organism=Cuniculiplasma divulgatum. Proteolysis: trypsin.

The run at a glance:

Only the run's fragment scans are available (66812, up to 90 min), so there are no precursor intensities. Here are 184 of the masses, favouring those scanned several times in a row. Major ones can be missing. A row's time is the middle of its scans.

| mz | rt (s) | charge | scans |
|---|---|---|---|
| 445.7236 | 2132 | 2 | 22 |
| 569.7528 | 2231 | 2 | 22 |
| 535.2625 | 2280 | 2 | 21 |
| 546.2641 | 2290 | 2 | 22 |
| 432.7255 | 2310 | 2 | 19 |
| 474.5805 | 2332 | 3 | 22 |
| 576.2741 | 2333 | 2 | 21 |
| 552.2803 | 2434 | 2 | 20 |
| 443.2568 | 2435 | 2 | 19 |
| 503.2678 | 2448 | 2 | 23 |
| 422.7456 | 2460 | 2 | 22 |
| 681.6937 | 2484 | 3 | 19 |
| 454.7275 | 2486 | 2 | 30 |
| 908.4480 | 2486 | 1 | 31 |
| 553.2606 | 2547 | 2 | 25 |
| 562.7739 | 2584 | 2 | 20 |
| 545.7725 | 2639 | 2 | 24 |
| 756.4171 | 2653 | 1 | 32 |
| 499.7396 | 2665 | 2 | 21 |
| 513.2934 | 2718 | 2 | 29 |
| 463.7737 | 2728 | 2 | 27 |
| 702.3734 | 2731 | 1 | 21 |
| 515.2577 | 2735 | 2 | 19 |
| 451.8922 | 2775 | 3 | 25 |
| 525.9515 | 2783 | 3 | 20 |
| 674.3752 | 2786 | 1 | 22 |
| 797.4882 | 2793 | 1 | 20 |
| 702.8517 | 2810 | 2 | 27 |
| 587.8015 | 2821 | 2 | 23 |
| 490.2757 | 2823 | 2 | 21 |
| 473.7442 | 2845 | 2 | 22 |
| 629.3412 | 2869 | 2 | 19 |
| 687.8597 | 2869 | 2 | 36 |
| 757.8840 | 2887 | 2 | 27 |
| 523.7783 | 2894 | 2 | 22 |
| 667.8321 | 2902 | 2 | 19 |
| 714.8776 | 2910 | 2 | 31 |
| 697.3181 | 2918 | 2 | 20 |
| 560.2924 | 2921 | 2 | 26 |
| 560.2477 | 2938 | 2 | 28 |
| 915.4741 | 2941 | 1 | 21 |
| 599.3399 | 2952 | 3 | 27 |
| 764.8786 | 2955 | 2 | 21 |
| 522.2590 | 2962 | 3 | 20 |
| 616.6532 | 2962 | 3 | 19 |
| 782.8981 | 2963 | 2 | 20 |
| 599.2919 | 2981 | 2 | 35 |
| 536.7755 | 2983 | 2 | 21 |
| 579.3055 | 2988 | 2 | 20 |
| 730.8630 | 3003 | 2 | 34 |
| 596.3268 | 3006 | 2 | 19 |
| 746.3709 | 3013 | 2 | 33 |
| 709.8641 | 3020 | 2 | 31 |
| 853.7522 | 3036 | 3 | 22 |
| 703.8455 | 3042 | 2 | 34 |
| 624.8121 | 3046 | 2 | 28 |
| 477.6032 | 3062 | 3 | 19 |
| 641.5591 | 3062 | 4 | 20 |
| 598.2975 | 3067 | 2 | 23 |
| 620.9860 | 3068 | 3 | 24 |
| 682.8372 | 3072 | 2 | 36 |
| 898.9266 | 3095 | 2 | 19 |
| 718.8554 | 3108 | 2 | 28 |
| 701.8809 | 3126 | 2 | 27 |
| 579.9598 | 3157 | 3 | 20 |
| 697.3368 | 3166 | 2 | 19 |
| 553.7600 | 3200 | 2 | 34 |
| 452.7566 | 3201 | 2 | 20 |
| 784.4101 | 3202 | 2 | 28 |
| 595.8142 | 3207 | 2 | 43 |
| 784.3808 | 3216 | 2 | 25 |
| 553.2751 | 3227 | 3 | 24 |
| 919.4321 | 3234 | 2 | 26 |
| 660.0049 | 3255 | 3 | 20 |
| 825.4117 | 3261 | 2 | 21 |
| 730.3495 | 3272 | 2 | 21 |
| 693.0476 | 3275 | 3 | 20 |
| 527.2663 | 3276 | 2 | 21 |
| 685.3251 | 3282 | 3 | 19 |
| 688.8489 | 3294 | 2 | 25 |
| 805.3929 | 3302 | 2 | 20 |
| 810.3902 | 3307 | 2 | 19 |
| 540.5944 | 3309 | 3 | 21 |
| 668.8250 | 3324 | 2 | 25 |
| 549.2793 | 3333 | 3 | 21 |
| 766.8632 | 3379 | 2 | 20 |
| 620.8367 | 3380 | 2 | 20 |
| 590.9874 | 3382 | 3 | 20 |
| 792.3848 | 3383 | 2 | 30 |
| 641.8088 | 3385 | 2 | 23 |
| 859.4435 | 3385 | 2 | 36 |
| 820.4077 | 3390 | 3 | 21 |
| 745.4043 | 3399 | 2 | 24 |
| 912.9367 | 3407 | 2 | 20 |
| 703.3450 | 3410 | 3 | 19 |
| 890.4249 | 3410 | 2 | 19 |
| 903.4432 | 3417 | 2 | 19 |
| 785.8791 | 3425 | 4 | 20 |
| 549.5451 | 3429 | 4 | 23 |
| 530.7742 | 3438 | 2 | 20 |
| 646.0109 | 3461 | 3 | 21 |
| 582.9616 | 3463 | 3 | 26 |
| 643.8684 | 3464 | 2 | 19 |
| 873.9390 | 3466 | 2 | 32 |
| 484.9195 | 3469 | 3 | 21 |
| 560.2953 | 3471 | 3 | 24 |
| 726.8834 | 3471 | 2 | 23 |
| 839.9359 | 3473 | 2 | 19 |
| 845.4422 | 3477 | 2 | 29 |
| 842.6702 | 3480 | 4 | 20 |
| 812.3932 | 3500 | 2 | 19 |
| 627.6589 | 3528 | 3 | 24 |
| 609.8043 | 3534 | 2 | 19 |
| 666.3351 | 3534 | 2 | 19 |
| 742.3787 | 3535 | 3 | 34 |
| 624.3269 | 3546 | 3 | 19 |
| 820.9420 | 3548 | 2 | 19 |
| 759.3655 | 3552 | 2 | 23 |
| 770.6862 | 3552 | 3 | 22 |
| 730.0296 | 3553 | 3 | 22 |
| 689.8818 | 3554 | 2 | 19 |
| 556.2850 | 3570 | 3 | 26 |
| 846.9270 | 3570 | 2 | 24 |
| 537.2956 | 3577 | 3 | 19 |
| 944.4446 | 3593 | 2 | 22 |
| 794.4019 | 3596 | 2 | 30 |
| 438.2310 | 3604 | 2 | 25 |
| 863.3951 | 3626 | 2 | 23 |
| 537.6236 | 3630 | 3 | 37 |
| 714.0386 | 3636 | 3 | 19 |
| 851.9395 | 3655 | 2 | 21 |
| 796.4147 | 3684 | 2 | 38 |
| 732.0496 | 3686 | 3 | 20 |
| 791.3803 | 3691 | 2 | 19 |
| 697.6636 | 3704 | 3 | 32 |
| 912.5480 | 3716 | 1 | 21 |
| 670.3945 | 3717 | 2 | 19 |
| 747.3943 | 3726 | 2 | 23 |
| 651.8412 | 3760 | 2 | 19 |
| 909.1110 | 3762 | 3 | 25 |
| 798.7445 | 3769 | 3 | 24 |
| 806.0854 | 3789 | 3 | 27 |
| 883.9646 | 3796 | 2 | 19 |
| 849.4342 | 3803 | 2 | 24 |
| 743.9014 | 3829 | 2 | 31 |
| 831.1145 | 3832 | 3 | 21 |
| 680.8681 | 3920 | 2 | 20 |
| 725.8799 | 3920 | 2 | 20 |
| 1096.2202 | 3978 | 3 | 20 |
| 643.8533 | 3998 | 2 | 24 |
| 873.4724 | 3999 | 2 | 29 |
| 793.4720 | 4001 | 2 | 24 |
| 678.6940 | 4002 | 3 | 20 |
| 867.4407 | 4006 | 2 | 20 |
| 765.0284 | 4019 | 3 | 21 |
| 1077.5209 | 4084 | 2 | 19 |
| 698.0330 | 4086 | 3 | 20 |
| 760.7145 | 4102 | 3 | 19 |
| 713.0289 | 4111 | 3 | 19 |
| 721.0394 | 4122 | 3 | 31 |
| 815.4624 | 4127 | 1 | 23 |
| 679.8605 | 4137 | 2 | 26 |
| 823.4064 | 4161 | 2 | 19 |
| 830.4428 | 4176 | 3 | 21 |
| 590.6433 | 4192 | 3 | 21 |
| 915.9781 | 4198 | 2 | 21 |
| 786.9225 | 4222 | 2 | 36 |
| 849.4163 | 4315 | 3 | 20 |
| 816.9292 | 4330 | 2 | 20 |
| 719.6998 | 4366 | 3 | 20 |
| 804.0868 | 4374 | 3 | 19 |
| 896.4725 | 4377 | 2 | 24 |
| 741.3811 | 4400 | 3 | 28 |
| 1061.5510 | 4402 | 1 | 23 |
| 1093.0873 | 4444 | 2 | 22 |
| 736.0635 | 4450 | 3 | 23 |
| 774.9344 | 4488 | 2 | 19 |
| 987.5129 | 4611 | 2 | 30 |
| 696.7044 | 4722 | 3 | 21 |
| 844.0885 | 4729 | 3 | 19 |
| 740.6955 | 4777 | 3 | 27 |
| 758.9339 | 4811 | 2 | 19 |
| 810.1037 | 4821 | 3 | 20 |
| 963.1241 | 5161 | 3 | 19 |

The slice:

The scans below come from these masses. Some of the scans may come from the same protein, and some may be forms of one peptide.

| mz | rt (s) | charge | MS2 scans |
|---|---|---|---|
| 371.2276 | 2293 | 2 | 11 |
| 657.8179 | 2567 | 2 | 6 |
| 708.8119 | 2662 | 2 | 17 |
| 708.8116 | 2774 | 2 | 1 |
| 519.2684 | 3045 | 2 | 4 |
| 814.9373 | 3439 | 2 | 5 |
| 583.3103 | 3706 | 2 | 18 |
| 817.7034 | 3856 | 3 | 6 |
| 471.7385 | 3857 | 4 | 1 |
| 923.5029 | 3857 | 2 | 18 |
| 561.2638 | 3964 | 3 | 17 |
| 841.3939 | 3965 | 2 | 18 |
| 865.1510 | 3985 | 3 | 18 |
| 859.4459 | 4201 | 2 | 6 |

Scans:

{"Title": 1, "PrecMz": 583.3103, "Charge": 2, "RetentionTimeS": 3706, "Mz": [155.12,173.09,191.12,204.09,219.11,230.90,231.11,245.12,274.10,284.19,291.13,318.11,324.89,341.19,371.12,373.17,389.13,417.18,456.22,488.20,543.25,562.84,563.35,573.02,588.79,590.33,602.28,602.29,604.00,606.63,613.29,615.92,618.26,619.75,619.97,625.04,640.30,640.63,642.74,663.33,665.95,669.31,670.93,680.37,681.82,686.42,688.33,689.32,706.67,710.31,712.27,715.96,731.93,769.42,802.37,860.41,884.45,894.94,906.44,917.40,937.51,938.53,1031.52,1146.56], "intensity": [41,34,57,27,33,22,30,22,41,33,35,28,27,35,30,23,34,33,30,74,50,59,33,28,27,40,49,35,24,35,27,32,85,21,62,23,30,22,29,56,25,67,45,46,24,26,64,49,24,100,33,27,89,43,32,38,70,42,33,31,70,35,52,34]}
Assignment: DISGILFTGSR
Confidence in the match: very likely
Protein: L-glutamate gamma-semialdehyde dehydrogenase (CPM_1334, A0A1N5VFG4)
Peak identities: y2-17 245.12, b4 373.17, y6 680.37, y9 937.51

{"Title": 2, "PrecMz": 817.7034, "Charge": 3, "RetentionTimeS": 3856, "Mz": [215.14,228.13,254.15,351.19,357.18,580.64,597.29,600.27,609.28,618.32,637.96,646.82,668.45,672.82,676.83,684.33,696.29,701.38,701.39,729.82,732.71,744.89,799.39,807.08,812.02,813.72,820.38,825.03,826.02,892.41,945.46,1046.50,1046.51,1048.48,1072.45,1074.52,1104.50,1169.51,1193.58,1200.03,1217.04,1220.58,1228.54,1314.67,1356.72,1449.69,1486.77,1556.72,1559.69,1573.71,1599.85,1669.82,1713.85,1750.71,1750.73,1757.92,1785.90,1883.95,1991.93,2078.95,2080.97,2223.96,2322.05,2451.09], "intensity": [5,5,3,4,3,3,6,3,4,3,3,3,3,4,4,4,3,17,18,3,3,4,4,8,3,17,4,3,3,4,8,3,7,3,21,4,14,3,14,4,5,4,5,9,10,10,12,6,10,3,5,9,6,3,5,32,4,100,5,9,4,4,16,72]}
Assignment: unknown

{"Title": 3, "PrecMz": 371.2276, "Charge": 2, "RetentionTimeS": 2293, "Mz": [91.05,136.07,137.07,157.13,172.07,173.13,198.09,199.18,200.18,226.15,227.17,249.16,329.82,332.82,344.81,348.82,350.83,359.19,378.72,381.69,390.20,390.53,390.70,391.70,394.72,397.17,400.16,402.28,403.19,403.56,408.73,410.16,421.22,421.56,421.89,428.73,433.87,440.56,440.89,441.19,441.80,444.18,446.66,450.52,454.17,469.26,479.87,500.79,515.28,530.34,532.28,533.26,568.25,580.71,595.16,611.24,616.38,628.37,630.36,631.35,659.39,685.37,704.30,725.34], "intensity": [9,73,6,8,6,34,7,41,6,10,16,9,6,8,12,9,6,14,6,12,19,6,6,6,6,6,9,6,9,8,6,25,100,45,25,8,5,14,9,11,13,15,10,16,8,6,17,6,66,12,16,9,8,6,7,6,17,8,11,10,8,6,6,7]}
Assignment: LIVGDPK
Confidence in the match: very likely
Protein: L-glutamate gamma-semialdehyde dehydrogenase (CPM_1334, A0A1N5VFG4)
Peak identities: a2 199.18, y2-18 226.15, b2 227.17, y3 359.19, y5 515.28, y6 628.37

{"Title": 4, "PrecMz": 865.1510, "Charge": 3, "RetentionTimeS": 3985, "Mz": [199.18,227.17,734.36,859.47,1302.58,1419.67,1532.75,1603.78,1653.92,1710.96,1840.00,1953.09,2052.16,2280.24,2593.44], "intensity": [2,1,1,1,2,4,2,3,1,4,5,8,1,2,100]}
Assignment: ILSGGNVIEGPGNFVRPTIVTDLPK
Confidence in the match: very likely
Protein: L-glutamate gamma-semialdehyde dehydrogenase (CPM_1334, A0A1N5VFG4)
Peak identities: a2 199.18, prec-17^3 859.47, y15 1653.92, y16 1710.96, y17 1840.00, y18 1953.09, y19 2052.16, y22 2280.24, prec 2593.44

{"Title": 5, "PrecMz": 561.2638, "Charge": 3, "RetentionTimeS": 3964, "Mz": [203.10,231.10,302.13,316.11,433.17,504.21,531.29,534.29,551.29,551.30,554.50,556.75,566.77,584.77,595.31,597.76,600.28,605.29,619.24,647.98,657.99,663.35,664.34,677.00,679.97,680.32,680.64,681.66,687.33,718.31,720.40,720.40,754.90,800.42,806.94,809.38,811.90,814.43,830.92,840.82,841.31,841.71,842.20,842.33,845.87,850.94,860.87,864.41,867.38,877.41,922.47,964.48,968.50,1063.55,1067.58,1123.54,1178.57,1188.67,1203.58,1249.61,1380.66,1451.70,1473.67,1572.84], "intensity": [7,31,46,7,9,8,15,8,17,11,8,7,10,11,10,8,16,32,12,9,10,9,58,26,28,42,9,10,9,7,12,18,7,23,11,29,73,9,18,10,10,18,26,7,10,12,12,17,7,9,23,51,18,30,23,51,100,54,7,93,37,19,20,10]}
Assignment: TEAMADVDEGIDFLR
Confidence in the match: near certain
Protein: L-glutamate gamma-semialdehyde dehydrogenase (CPM_1334, A0A1N5VFG4)
Peak identities: a2 203.10, b2 231.10, b3 302.13, b4 433.17, b5 504.21, b6 619.24, b7 718.31, y6 720.40, y8 964.48, y9 1063.55, y10 1178.57, y11 1249.61, y12 1380.66, y13 1451.70

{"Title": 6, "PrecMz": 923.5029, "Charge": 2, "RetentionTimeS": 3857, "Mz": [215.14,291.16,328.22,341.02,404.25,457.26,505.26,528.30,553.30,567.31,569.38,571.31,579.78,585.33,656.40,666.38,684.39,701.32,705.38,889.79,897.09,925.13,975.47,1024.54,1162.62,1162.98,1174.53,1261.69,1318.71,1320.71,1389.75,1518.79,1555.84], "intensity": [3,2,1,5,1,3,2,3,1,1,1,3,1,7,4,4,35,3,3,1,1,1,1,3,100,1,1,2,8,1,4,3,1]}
Assignment: TLIEAGVPSENIAFISGK
Confidence in the match: very likely
Protein: L-glutamate gamma-semialdehyde dehydrogenase (CPM_1334, A0A1N5VFG4)
Peak identities: b2 215.14, y3 291.16, b3 328.22, y4 404.25, b4 457.26, b5 528.30, b6-18 567.31, b6 585.33, a7 656.40, b7-18 666.38, b7 684.39, y11 1162.62, y12 1261.69, y13 1318.71, y14 1389.75, y15 1518.79, b15 1555.84

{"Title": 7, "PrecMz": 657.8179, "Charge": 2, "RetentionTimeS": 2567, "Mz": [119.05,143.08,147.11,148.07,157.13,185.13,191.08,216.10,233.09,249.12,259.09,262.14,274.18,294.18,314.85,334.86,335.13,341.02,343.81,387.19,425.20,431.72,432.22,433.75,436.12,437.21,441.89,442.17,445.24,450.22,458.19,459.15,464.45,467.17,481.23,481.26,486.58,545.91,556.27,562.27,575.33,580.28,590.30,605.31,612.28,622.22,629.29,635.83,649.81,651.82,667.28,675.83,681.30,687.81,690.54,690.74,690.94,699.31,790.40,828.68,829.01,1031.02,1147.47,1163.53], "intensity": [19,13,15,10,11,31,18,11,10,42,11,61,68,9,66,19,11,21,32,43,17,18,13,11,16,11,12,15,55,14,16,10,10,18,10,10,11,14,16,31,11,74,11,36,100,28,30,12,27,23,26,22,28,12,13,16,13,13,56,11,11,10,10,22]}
Assignment: EKEFNELYDK
Confidence in the match: very likely
Protein: L-glutamate gamma-semialdehyde dehydrogenase (CPM_1334, A0A1N5VFG4)
Peak identities: y2 262.14, b3 387.19, y3 425.20

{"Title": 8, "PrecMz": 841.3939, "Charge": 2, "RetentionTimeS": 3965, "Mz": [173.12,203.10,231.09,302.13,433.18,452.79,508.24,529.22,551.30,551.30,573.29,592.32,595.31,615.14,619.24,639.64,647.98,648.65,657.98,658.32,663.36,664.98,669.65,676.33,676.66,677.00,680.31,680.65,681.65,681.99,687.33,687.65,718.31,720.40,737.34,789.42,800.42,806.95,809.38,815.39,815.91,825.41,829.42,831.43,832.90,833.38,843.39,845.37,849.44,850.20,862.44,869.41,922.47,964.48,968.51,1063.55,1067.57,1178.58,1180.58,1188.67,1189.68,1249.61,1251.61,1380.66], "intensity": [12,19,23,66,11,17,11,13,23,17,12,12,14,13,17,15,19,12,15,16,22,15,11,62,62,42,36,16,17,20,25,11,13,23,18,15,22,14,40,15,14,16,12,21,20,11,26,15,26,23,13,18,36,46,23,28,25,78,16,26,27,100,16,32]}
Same neutral mass as scan 5, at another charge and at about the same time. The peaks in common include that scan's b6, b7, y6, y8, y9, y10, y11 and y12.
Assignment: TEAMADVDEGIDFLR
Confidence in the match: near certain
Protein: L-glutamate gamma-semialdehyde dehydrogenase (CPM_1334, A0A1N5VFG4)
Peak identities: a2 203.10, b2 231.09, b3 302.13, b4 433.18, b6 619.24, b7 718.31, y6 720.40, y7-18 831.43, y7 849.44, y8 964.48, y9 1063.55, y10 1178.58, y11 1249.61, y12 1380.66

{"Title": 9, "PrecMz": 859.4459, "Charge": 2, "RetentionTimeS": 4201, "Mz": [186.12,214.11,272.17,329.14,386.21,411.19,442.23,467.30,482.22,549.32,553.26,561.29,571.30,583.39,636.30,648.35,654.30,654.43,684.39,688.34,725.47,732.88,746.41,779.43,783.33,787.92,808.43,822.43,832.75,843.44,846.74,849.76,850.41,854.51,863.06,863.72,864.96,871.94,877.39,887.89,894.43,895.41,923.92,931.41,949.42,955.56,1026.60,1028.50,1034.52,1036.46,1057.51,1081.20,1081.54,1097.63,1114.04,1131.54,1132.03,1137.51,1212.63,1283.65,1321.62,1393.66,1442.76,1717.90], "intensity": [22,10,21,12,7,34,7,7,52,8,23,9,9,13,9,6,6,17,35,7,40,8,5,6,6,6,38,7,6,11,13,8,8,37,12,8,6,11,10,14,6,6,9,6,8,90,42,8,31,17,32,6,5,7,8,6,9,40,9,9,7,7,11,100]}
Assignment: TLIEAGVPSENIAFISG
Confidence in the match: toss-up
Protein: L-glutamate gamma-semialdehyde dehydrogenase (CPM_1334, A0A1N5VFG4), if the peptide is right
Peak identities: b7 684.39, y10 1034.52, b14 1442.76, prec 1717.90

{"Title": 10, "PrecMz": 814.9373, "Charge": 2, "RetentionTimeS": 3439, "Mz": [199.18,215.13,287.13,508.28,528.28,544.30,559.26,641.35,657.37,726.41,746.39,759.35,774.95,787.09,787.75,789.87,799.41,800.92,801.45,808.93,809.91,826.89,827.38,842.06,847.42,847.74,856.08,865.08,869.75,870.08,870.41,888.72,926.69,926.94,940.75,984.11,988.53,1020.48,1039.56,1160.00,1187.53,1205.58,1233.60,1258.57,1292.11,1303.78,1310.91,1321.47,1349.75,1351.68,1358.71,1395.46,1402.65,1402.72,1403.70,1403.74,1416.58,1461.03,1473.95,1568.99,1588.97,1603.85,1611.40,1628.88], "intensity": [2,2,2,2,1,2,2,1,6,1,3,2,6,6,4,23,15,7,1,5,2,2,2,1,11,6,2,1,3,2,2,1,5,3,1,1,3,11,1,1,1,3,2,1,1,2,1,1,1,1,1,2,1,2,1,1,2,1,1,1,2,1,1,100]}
Assignment: ILSGGNVIEGPGNFVR
Confidence in the match: long shot
Protein: L-glutamate gamma-semialdehyde dehydrogenase (CPM_1334, A0A1N5VFG4), if the peptide is right
Peak identities: a2 199.18, y10^2 544.30, b7 641.35, y7 746.39, y9 988.53, y14 1402.72, prec 1628.88

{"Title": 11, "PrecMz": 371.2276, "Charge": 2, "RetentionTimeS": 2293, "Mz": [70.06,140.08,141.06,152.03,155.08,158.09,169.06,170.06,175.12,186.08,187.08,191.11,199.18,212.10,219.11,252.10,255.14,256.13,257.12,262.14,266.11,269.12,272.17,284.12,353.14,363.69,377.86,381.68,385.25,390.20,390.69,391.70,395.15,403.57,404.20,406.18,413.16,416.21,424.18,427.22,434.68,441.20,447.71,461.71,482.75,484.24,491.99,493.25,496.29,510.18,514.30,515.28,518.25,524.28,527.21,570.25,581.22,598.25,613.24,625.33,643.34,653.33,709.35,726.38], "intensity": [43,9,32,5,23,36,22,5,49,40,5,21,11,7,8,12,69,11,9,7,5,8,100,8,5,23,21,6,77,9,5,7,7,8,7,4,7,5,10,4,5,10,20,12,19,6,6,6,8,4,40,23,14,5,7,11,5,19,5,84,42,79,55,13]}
Assignment: LIVGDPK
Confidence in the match: very likely
Protein: L-glutamate gamma-semialdehyde dehydrogenase (CPM_1334, A0A1N5VFG4)
Peak identities: a2 199.18, y4 416.21, y5 515.28

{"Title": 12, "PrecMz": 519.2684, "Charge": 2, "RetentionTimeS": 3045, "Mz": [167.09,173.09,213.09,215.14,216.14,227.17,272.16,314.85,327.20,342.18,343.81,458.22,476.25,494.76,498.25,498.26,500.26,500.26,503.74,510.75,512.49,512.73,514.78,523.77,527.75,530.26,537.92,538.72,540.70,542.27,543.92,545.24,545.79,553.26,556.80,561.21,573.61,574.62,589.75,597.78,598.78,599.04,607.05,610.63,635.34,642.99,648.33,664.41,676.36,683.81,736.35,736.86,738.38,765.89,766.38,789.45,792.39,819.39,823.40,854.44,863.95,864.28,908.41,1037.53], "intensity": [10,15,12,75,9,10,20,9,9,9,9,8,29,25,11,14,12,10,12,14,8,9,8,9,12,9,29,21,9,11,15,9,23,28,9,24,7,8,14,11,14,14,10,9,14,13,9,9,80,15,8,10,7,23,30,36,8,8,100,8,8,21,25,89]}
Assignment: KLETYMGPV
Confidence in the match: long shot
Protein: L-glutamate gamma-semialdehyde dehydrogenase (CPM_1334, A0A1N5VFG4), if the peptide is right
Peak identities: y2 215.14, y2 M+1 216.14, y3 272.16, prec-17^2 510.75, b5 635.34, a6 738.38, b6 766.38, b7 823.40, prec 1037.53

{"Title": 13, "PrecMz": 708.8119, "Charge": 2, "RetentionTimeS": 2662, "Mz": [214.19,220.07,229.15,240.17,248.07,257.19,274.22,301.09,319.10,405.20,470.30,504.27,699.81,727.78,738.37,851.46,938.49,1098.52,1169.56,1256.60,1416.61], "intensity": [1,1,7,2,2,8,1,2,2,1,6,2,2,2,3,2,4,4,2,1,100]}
Assignment: C(+57.02)SAC(+57.02)SIAYVEEK
Confidence in the match: near certain
Protein: L-glutamate gamma-semialdehyde dehydrogenase (CPM_1334, A0A1N5VFG4)
Peak identities: a2 220.07, b2 248.07, b3-18 301.09, b3 319.10, y3 405.20, y4 504.27, prec-18^2 699.81, y6 738.37, y7 851.46, y8 938.49, y9 1098.52, y10 1169.56, y11 1256.60, prec 1416.61

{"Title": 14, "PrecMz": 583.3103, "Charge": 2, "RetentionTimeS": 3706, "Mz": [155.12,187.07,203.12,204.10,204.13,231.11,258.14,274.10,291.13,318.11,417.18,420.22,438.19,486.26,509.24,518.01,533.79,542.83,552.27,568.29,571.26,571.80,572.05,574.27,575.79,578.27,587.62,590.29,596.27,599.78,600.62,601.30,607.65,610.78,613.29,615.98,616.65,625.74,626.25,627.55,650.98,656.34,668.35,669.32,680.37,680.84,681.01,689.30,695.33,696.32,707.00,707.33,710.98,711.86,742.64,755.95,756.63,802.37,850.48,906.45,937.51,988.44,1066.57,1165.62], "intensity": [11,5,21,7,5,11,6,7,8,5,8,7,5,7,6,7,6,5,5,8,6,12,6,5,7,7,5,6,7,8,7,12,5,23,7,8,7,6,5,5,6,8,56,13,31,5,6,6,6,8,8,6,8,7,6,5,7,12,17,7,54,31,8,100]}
Assignment: DISGILFTGSR
Confidence in the match: very likely
Protein: L-glutamate gamma-semialdehyde dehydrogenase (CPM_1334, A0A1N5VFG4)
Peak identities: y4 420.22, b5 486.26, y6 680.37, y8 850.48, y9 937.51, prec 1165.62

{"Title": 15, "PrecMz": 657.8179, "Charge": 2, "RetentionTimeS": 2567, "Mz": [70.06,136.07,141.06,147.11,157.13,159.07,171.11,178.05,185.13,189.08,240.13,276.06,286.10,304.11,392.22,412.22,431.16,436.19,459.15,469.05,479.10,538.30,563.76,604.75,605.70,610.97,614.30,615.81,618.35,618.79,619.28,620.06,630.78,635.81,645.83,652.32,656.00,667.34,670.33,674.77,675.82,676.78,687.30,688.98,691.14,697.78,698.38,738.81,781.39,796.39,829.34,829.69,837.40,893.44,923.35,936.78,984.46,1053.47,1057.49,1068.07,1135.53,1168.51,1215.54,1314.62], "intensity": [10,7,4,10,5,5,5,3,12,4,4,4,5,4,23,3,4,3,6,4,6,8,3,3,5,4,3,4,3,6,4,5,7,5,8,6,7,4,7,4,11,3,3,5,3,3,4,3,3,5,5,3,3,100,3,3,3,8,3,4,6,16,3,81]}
Assignment: EKEFNELYDK
Confidence in the match: very likely
Protein: L-glutamate gamma-semialdehyde dehydrogenase (CPM_1334, A0A1N5VFG4)
Peak identities: y4 538.30, y5 667.34, y6 781.39, b8 1053.47, y8 1057.49, b9 1168.51

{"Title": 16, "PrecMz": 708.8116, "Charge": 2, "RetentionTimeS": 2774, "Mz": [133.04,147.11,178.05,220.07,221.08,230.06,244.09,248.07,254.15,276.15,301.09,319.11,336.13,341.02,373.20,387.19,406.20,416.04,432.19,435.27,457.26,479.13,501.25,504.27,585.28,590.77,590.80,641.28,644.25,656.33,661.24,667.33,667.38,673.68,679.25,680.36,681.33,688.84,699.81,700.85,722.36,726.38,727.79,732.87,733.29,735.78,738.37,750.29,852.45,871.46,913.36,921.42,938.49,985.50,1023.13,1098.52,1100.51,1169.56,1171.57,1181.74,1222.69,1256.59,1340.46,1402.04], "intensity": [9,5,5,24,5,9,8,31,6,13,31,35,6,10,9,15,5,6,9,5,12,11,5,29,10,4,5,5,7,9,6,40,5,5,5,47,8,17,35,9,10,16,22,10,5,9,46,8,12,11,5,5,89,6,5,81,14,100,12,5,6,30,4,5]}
The same precursor as scan 13, but 2 min later. Recurring here: scan 13's b2, b3, y4, y6, y8, y9, y10 and y11.
Assignment: C(+57.02)SAC(+57.02)SIAYVEEK
Confidence in the match: near certain
Protein: L-glutamate gamma-semialdehyde dehydrogenase (CPM_1334, A0A1N5VFG4)
Peak identities: a2 220.07, a2 M+1 221.08, b2-18 230.06, b2 248.07, y2 276.15, b3-18 301.09, b3 319.11, y3-18 387.19, internal-AC(+57.02)SI 432.19, b4 479.13, y4 504.27, y10^2 585.28, b6-18 661.24, y5 667.33, b6 679.25, prec-18^2 699.81, y6 738.37, b7 750.29, b8 913.36, y8 938.49, y9 1098.52, y10 1169.56, y11 1256.59

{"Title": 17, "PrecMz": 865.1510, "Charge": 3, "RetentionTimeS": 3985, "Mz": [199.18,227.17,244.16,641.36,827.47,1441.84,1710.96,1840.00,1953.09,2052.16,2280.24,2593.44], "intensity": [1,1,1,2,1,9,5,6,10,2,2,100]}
Same precursor as scan 4 and at about the same time. Recurring here: scan 4's y16, y17, y18, y19 and y22.
Assignment: ILSGGNVIEGPGNFVRPTIVTDLPK
Confidence in the match: very likely
Protein: L-glutamate gamma-semialdehyde dehydrogenase (CPM_1334, A0A1N5VFG4)
Peak identities: a2 199.18, b2 227.17, y2 244.16, b7 641.36, y15^2 827.47, y16 1710.96, y17 1840.00, y18 1953.09, y19 2052.16, y22 2280.24, prec 2593.44

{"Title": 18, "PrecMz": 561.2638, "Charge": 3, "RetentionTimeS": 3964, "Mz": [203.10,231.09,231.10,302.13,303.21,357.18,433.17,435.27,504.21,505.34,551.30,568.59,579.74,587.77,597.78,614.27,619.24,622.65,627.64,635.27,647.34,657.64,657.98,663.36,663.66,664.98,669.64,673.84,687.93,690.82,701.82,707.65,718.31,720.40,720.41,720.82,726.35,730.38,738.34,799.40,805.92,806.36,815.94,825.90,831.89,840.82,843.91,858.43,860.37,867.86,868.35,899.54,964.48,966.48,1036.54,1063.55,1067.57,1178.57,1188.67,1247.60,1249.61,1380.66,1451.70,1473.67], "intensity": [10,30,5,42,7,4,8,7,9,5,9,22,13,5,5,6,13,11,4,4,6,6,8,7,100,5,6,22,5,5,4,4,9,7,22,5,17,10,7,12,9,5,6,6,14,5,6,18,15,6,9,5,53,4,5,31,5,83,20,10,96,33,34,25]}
Same precursor as scan 5 and at about the same time. Shared peaks include scan 5's b7, y6, y8, y9, y10, y11, y12 and y13.
Assignment: TEAMADVDEGIDFLR
Confidence in the match: near certain
Protein: L-glutamate gamma-semialdehyde dehydrogenase (CPM_1334, A0A1N5VFG4)
Peak identities: b2 231.10, b3 302.13, b4 433.17, y3 435.27, b5 504.21, b6 619.24, y12^2 690.82, b7 718.31, y6 720.41, y13^2 726.35, y8 964.48, y9 1063.55, y10 1178.57, y11 1249.61, y12 1380.66, y13 1451.70

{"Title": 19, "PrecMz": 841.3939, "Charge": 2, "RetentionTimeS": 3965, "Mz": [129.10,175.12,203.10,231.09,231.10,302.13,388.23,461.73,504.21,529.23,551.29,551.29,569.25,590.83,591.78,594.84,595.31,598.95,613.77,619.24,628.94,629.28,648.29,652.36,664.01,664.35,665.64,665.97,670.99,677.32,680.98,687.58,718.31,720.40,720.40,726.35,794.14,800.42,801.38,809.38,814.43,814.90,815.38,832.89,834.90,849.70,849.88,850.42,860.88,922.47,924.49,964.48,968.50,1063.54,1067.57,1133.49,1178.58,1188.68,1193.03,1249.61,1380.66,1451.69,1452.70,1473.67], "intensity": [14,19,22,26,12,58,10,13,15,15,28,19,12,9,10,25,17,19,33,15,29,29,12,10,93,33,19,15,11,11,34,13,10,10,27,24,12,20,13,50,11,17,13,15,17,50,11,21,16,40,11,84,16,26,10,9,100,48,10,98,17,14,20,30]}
Same precursor as scan 8 and at about the same time. Shared peaks include scan 8's b6, b7, y6, y8, y9, y10, y11 and y12.
Assignment: TEAMADVDEGIDFLR
Confidence in the match: near certain
Protein: L-glutamate gamma-semialdehyde dehydrogenase (CPM_1334, A0A1N5VFG4)
Peak identities: y1 175.12, a2 203.10, b2 231.10, b3 302.13, b5 504.21, b6 619.24, b7 718.31, y6 720.40, y13^2 726.35, prec-17^2 832.89, y8 964.48, y9 1063.54, y10 1178.58, y11 1249.61, y12 1380.66, y13 1451.69, y13 M+1 1452.70

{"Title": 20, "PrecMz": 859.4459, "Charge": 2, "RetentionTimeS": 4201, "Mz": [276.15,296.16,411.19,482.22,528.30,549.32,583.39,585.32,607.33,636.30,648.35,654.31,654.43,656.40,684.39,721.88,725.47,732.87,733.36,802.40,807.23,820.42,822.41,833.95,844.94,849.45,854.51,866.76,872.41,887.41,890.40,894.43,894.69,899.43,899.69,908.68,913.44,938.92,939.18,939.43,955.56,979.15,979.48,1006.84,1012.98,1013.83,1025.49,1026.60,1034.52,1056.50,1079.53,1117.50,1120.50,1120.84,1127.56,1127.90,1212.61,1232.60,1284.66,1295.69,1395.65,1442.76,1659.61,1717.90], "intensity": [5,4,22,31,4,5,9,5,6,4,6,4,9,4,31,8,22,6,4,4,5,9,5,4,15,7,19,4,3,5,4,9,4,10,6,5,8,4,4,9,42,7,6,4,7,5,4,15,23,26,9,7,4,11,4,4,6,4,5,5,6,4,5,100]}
Compared with scan 6, this peptide measures about 128.11 Da lighter. Recurring here: that scan's b5, b6 and b7. Moved by the same mass: that scan's y11 to 1034.52 (y10 here).
Assignment: TLIEAGVPSENIAFISG
Confidence in the match: likely
Protein: L-glutamate gamma-semialdehyde dehydrogenase (CPM_1334, A0A1N5VFG4), if the peptide is right
Peak identities: y3 276.15, b5 528.30, b6 585.32, a7 656.40, b7 684.39, y10 1034.52, b13 1295.69, b14 1442.76, prec 1717.90

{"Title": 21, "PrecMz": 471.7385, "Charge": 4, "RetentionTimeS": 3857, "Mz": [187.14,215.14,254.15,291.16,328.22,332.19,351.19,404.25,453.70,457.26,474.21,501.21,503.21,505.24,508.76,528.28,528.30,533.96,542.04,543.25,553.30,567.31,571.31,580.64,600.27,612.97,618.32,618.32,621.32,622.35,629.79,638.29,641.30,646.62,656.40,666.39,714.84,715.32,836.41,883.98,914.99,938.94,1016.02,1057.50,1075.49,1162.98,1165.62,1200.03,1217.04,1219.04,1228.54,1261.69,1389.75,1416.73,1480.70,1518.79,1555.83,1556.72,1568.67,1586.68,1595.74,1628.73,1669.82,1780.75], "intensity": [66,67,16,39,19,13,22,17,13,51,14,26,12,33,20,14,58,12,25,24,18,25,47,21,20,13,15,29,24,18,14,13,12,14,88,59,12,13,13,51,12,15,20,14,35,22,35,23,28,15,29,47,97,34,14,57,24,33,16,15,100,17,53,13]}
Assignment: TLIEAGVPSENIAFISGK with a calcium ion in place of two protons (+37.947 Da) (unlocalised)
Confidence in the match: toss-up
Protein: L-glutamate gamma-semialdehyde dehydrogenase (CPM_1334, A0A1N5VFG4), if the peptide is right
Peak identities: a2 187.14, b2 215.14, internal-GVP 254.15, y3 291.16, b3 328.22, internal-IAF 332.19, y4 404.25, b4 457.26, b5 528.30, y10-18^2 543.25, b6-18 567.31, y6 622.35, b7-18 666.39, b14 1480.70, y15 1556.72, y16 1669.82

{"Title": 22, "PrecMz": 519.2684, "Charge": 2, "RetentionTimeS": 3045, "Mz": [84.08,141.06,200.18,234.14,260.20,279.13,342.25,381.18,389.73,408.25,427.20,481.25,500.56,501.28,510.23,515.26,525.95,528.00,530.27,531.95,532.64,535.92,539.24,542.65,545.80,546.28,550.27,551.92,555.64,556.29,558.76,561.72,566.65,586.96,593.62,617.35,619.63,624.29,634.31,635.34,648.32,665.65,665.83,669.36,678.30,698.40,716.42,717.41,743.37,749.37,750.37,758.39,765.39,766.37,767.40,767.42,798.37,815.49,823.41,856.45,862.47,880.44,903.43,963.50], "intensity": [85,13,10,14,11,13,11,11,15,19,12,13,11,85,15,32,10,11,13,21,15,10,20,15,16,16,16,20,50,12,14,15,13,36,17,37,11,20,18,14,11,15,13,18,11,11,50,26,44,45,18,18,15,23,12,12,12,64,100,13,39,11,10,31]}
Assignment: KLETYMGPV
Confidence in the match: long shot
Protein: L-glutamate gamma-semialdehyde dehydrogenase (CPM_1334, A0A1N5VFG4), if the peptide is right
Peak identities: b5 635.34, b6 766.37, b7 823.41, b8-17 903.43

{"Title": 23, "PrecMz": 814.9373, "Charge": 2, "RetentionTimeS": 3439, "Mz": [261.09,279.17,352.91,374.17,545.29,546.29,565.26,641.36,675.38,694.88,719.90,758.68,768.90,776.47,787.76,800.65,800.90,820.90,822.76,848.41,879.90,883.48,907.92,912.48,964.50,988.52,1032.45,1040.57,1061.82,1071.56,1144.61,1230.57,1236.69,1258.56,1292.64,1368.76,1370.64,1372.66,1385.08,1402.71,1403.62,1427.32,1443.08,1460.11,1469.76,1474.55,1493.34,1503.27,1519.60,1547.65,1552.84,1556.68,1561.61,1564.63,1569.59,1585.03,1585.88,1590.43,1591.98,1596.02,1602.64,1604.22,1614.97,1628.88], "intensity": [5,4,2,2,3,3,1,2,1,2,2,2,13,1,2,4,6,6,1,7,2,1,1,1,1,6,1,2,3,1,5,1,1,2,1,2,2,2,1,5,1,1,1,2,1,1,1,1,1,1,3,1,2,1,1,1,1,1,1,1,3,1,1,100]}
Assignment: ILSGGNVIEGPGNFVR
Confidence in the match: toss-up
Protein: L-glutamate gamma-semialdehyde dehydrogenase (CPM_1334, A0A1N5VFG4), if the peptide is right
Peak identities: b7 641.36, b9 883.48, y9 988.52, y14 1402.71, prec 1628.88

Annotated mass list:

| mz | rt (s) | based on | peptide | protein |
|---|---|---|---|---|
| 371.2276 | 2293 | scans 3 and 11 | LIVGDPK | L-glutamate gamma-semialdehyde dehydrogenase (A0A1N5VFG4) |
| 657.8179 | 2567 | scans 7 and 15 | EKEFNELYDK | L-glutamate gamma-semialdehyde dehydrogenase (A0A1N5VFG4) |
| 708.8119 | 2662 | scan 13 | C(+57.02)SAC(+57.02)SIAYVEEK | L-glutamate gamma-semialdehyde dehydrogenase (A0A1N5VFG4) |
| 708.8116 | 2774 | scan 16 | C(+57.02)SAC(+57.02)SIAYVEEK | L-glutamate gamma-semialdehyde dehydrogenase (A0A1N5VFG4) |
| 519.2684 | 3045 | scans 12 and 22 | KLETYMGPV (only a guess) | L-glutamate gamma-semialdehyde dehydrogenase (A0A1N5VFG4), if the peptide is right |
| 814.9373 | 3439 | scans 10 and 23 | ILSGGNVIEGPGNFVR (only a guess) | L-glutamate gamma-semialdehyde dehydrogenase (A0A1N5VFG4), if the peptide is right |
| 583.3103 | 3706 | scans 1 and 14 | DISGILFTGSR | L-glutamate gamma-semialdehyde dehydrogenase (A0A1N5VFG4) |
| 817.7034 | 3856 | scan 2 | no label | - |
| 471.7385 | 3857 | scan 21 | TLIEAGVPSENIAFISGK with a calcium ion in place of two protons (+37.947 Da) (unlocalised) (only a guess) | L-glutamate gamma-semialdehyde dehydrogenase (A0A1N5VFG4), if the peptide is right |
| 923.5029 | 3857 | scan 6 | TLIEAGVPSENIAFISGK | L-glutamate gamma-semialdehyde dehydrogenase (A0A1N5VFG4) |
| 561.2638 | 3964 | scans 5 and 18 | TEAMADVDEGIDFLR | L-glutamate gamma-semialdehyde dehydrogenase (A0A1N5VFG4) |
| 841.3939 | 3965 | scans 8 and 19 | TEAMADVDEGIDFLR | L-glutamate gamma-semialdehyde dehydrogenase (A0A1N5VFG4) |
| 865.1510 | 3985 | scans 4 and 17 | ILSGGNVIEGPGNFVRPTIVTDLPK | L-glutamate gamma-semialdehyde dehydrogenase (A0A1N5VFG4) |
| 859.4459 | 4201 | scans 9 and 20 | TLIEAGVPSENIAFISG (uncertain) | L-glutamate gamma-semialdehyde dehydrogenase (A0A1N5VFG4), if the peptide is right |

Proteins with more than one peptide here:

- Scans 1, 3, 4, 5, 6, 7, 8, 11, 13, 14, 15, 16, 17, 18 and 19: 7 peptides of L-glutamate gamma-semialdehyde dehydrogenase (CPM_1334, A0A1N5VFG4). These scans cover residues 18-27, 129-143, 222-239, 252-262, 317-328, 344-350 and 381-405 of its 516 residues. Scans 9, 10, 12, 20, 21, 22 and 23 may belong here too.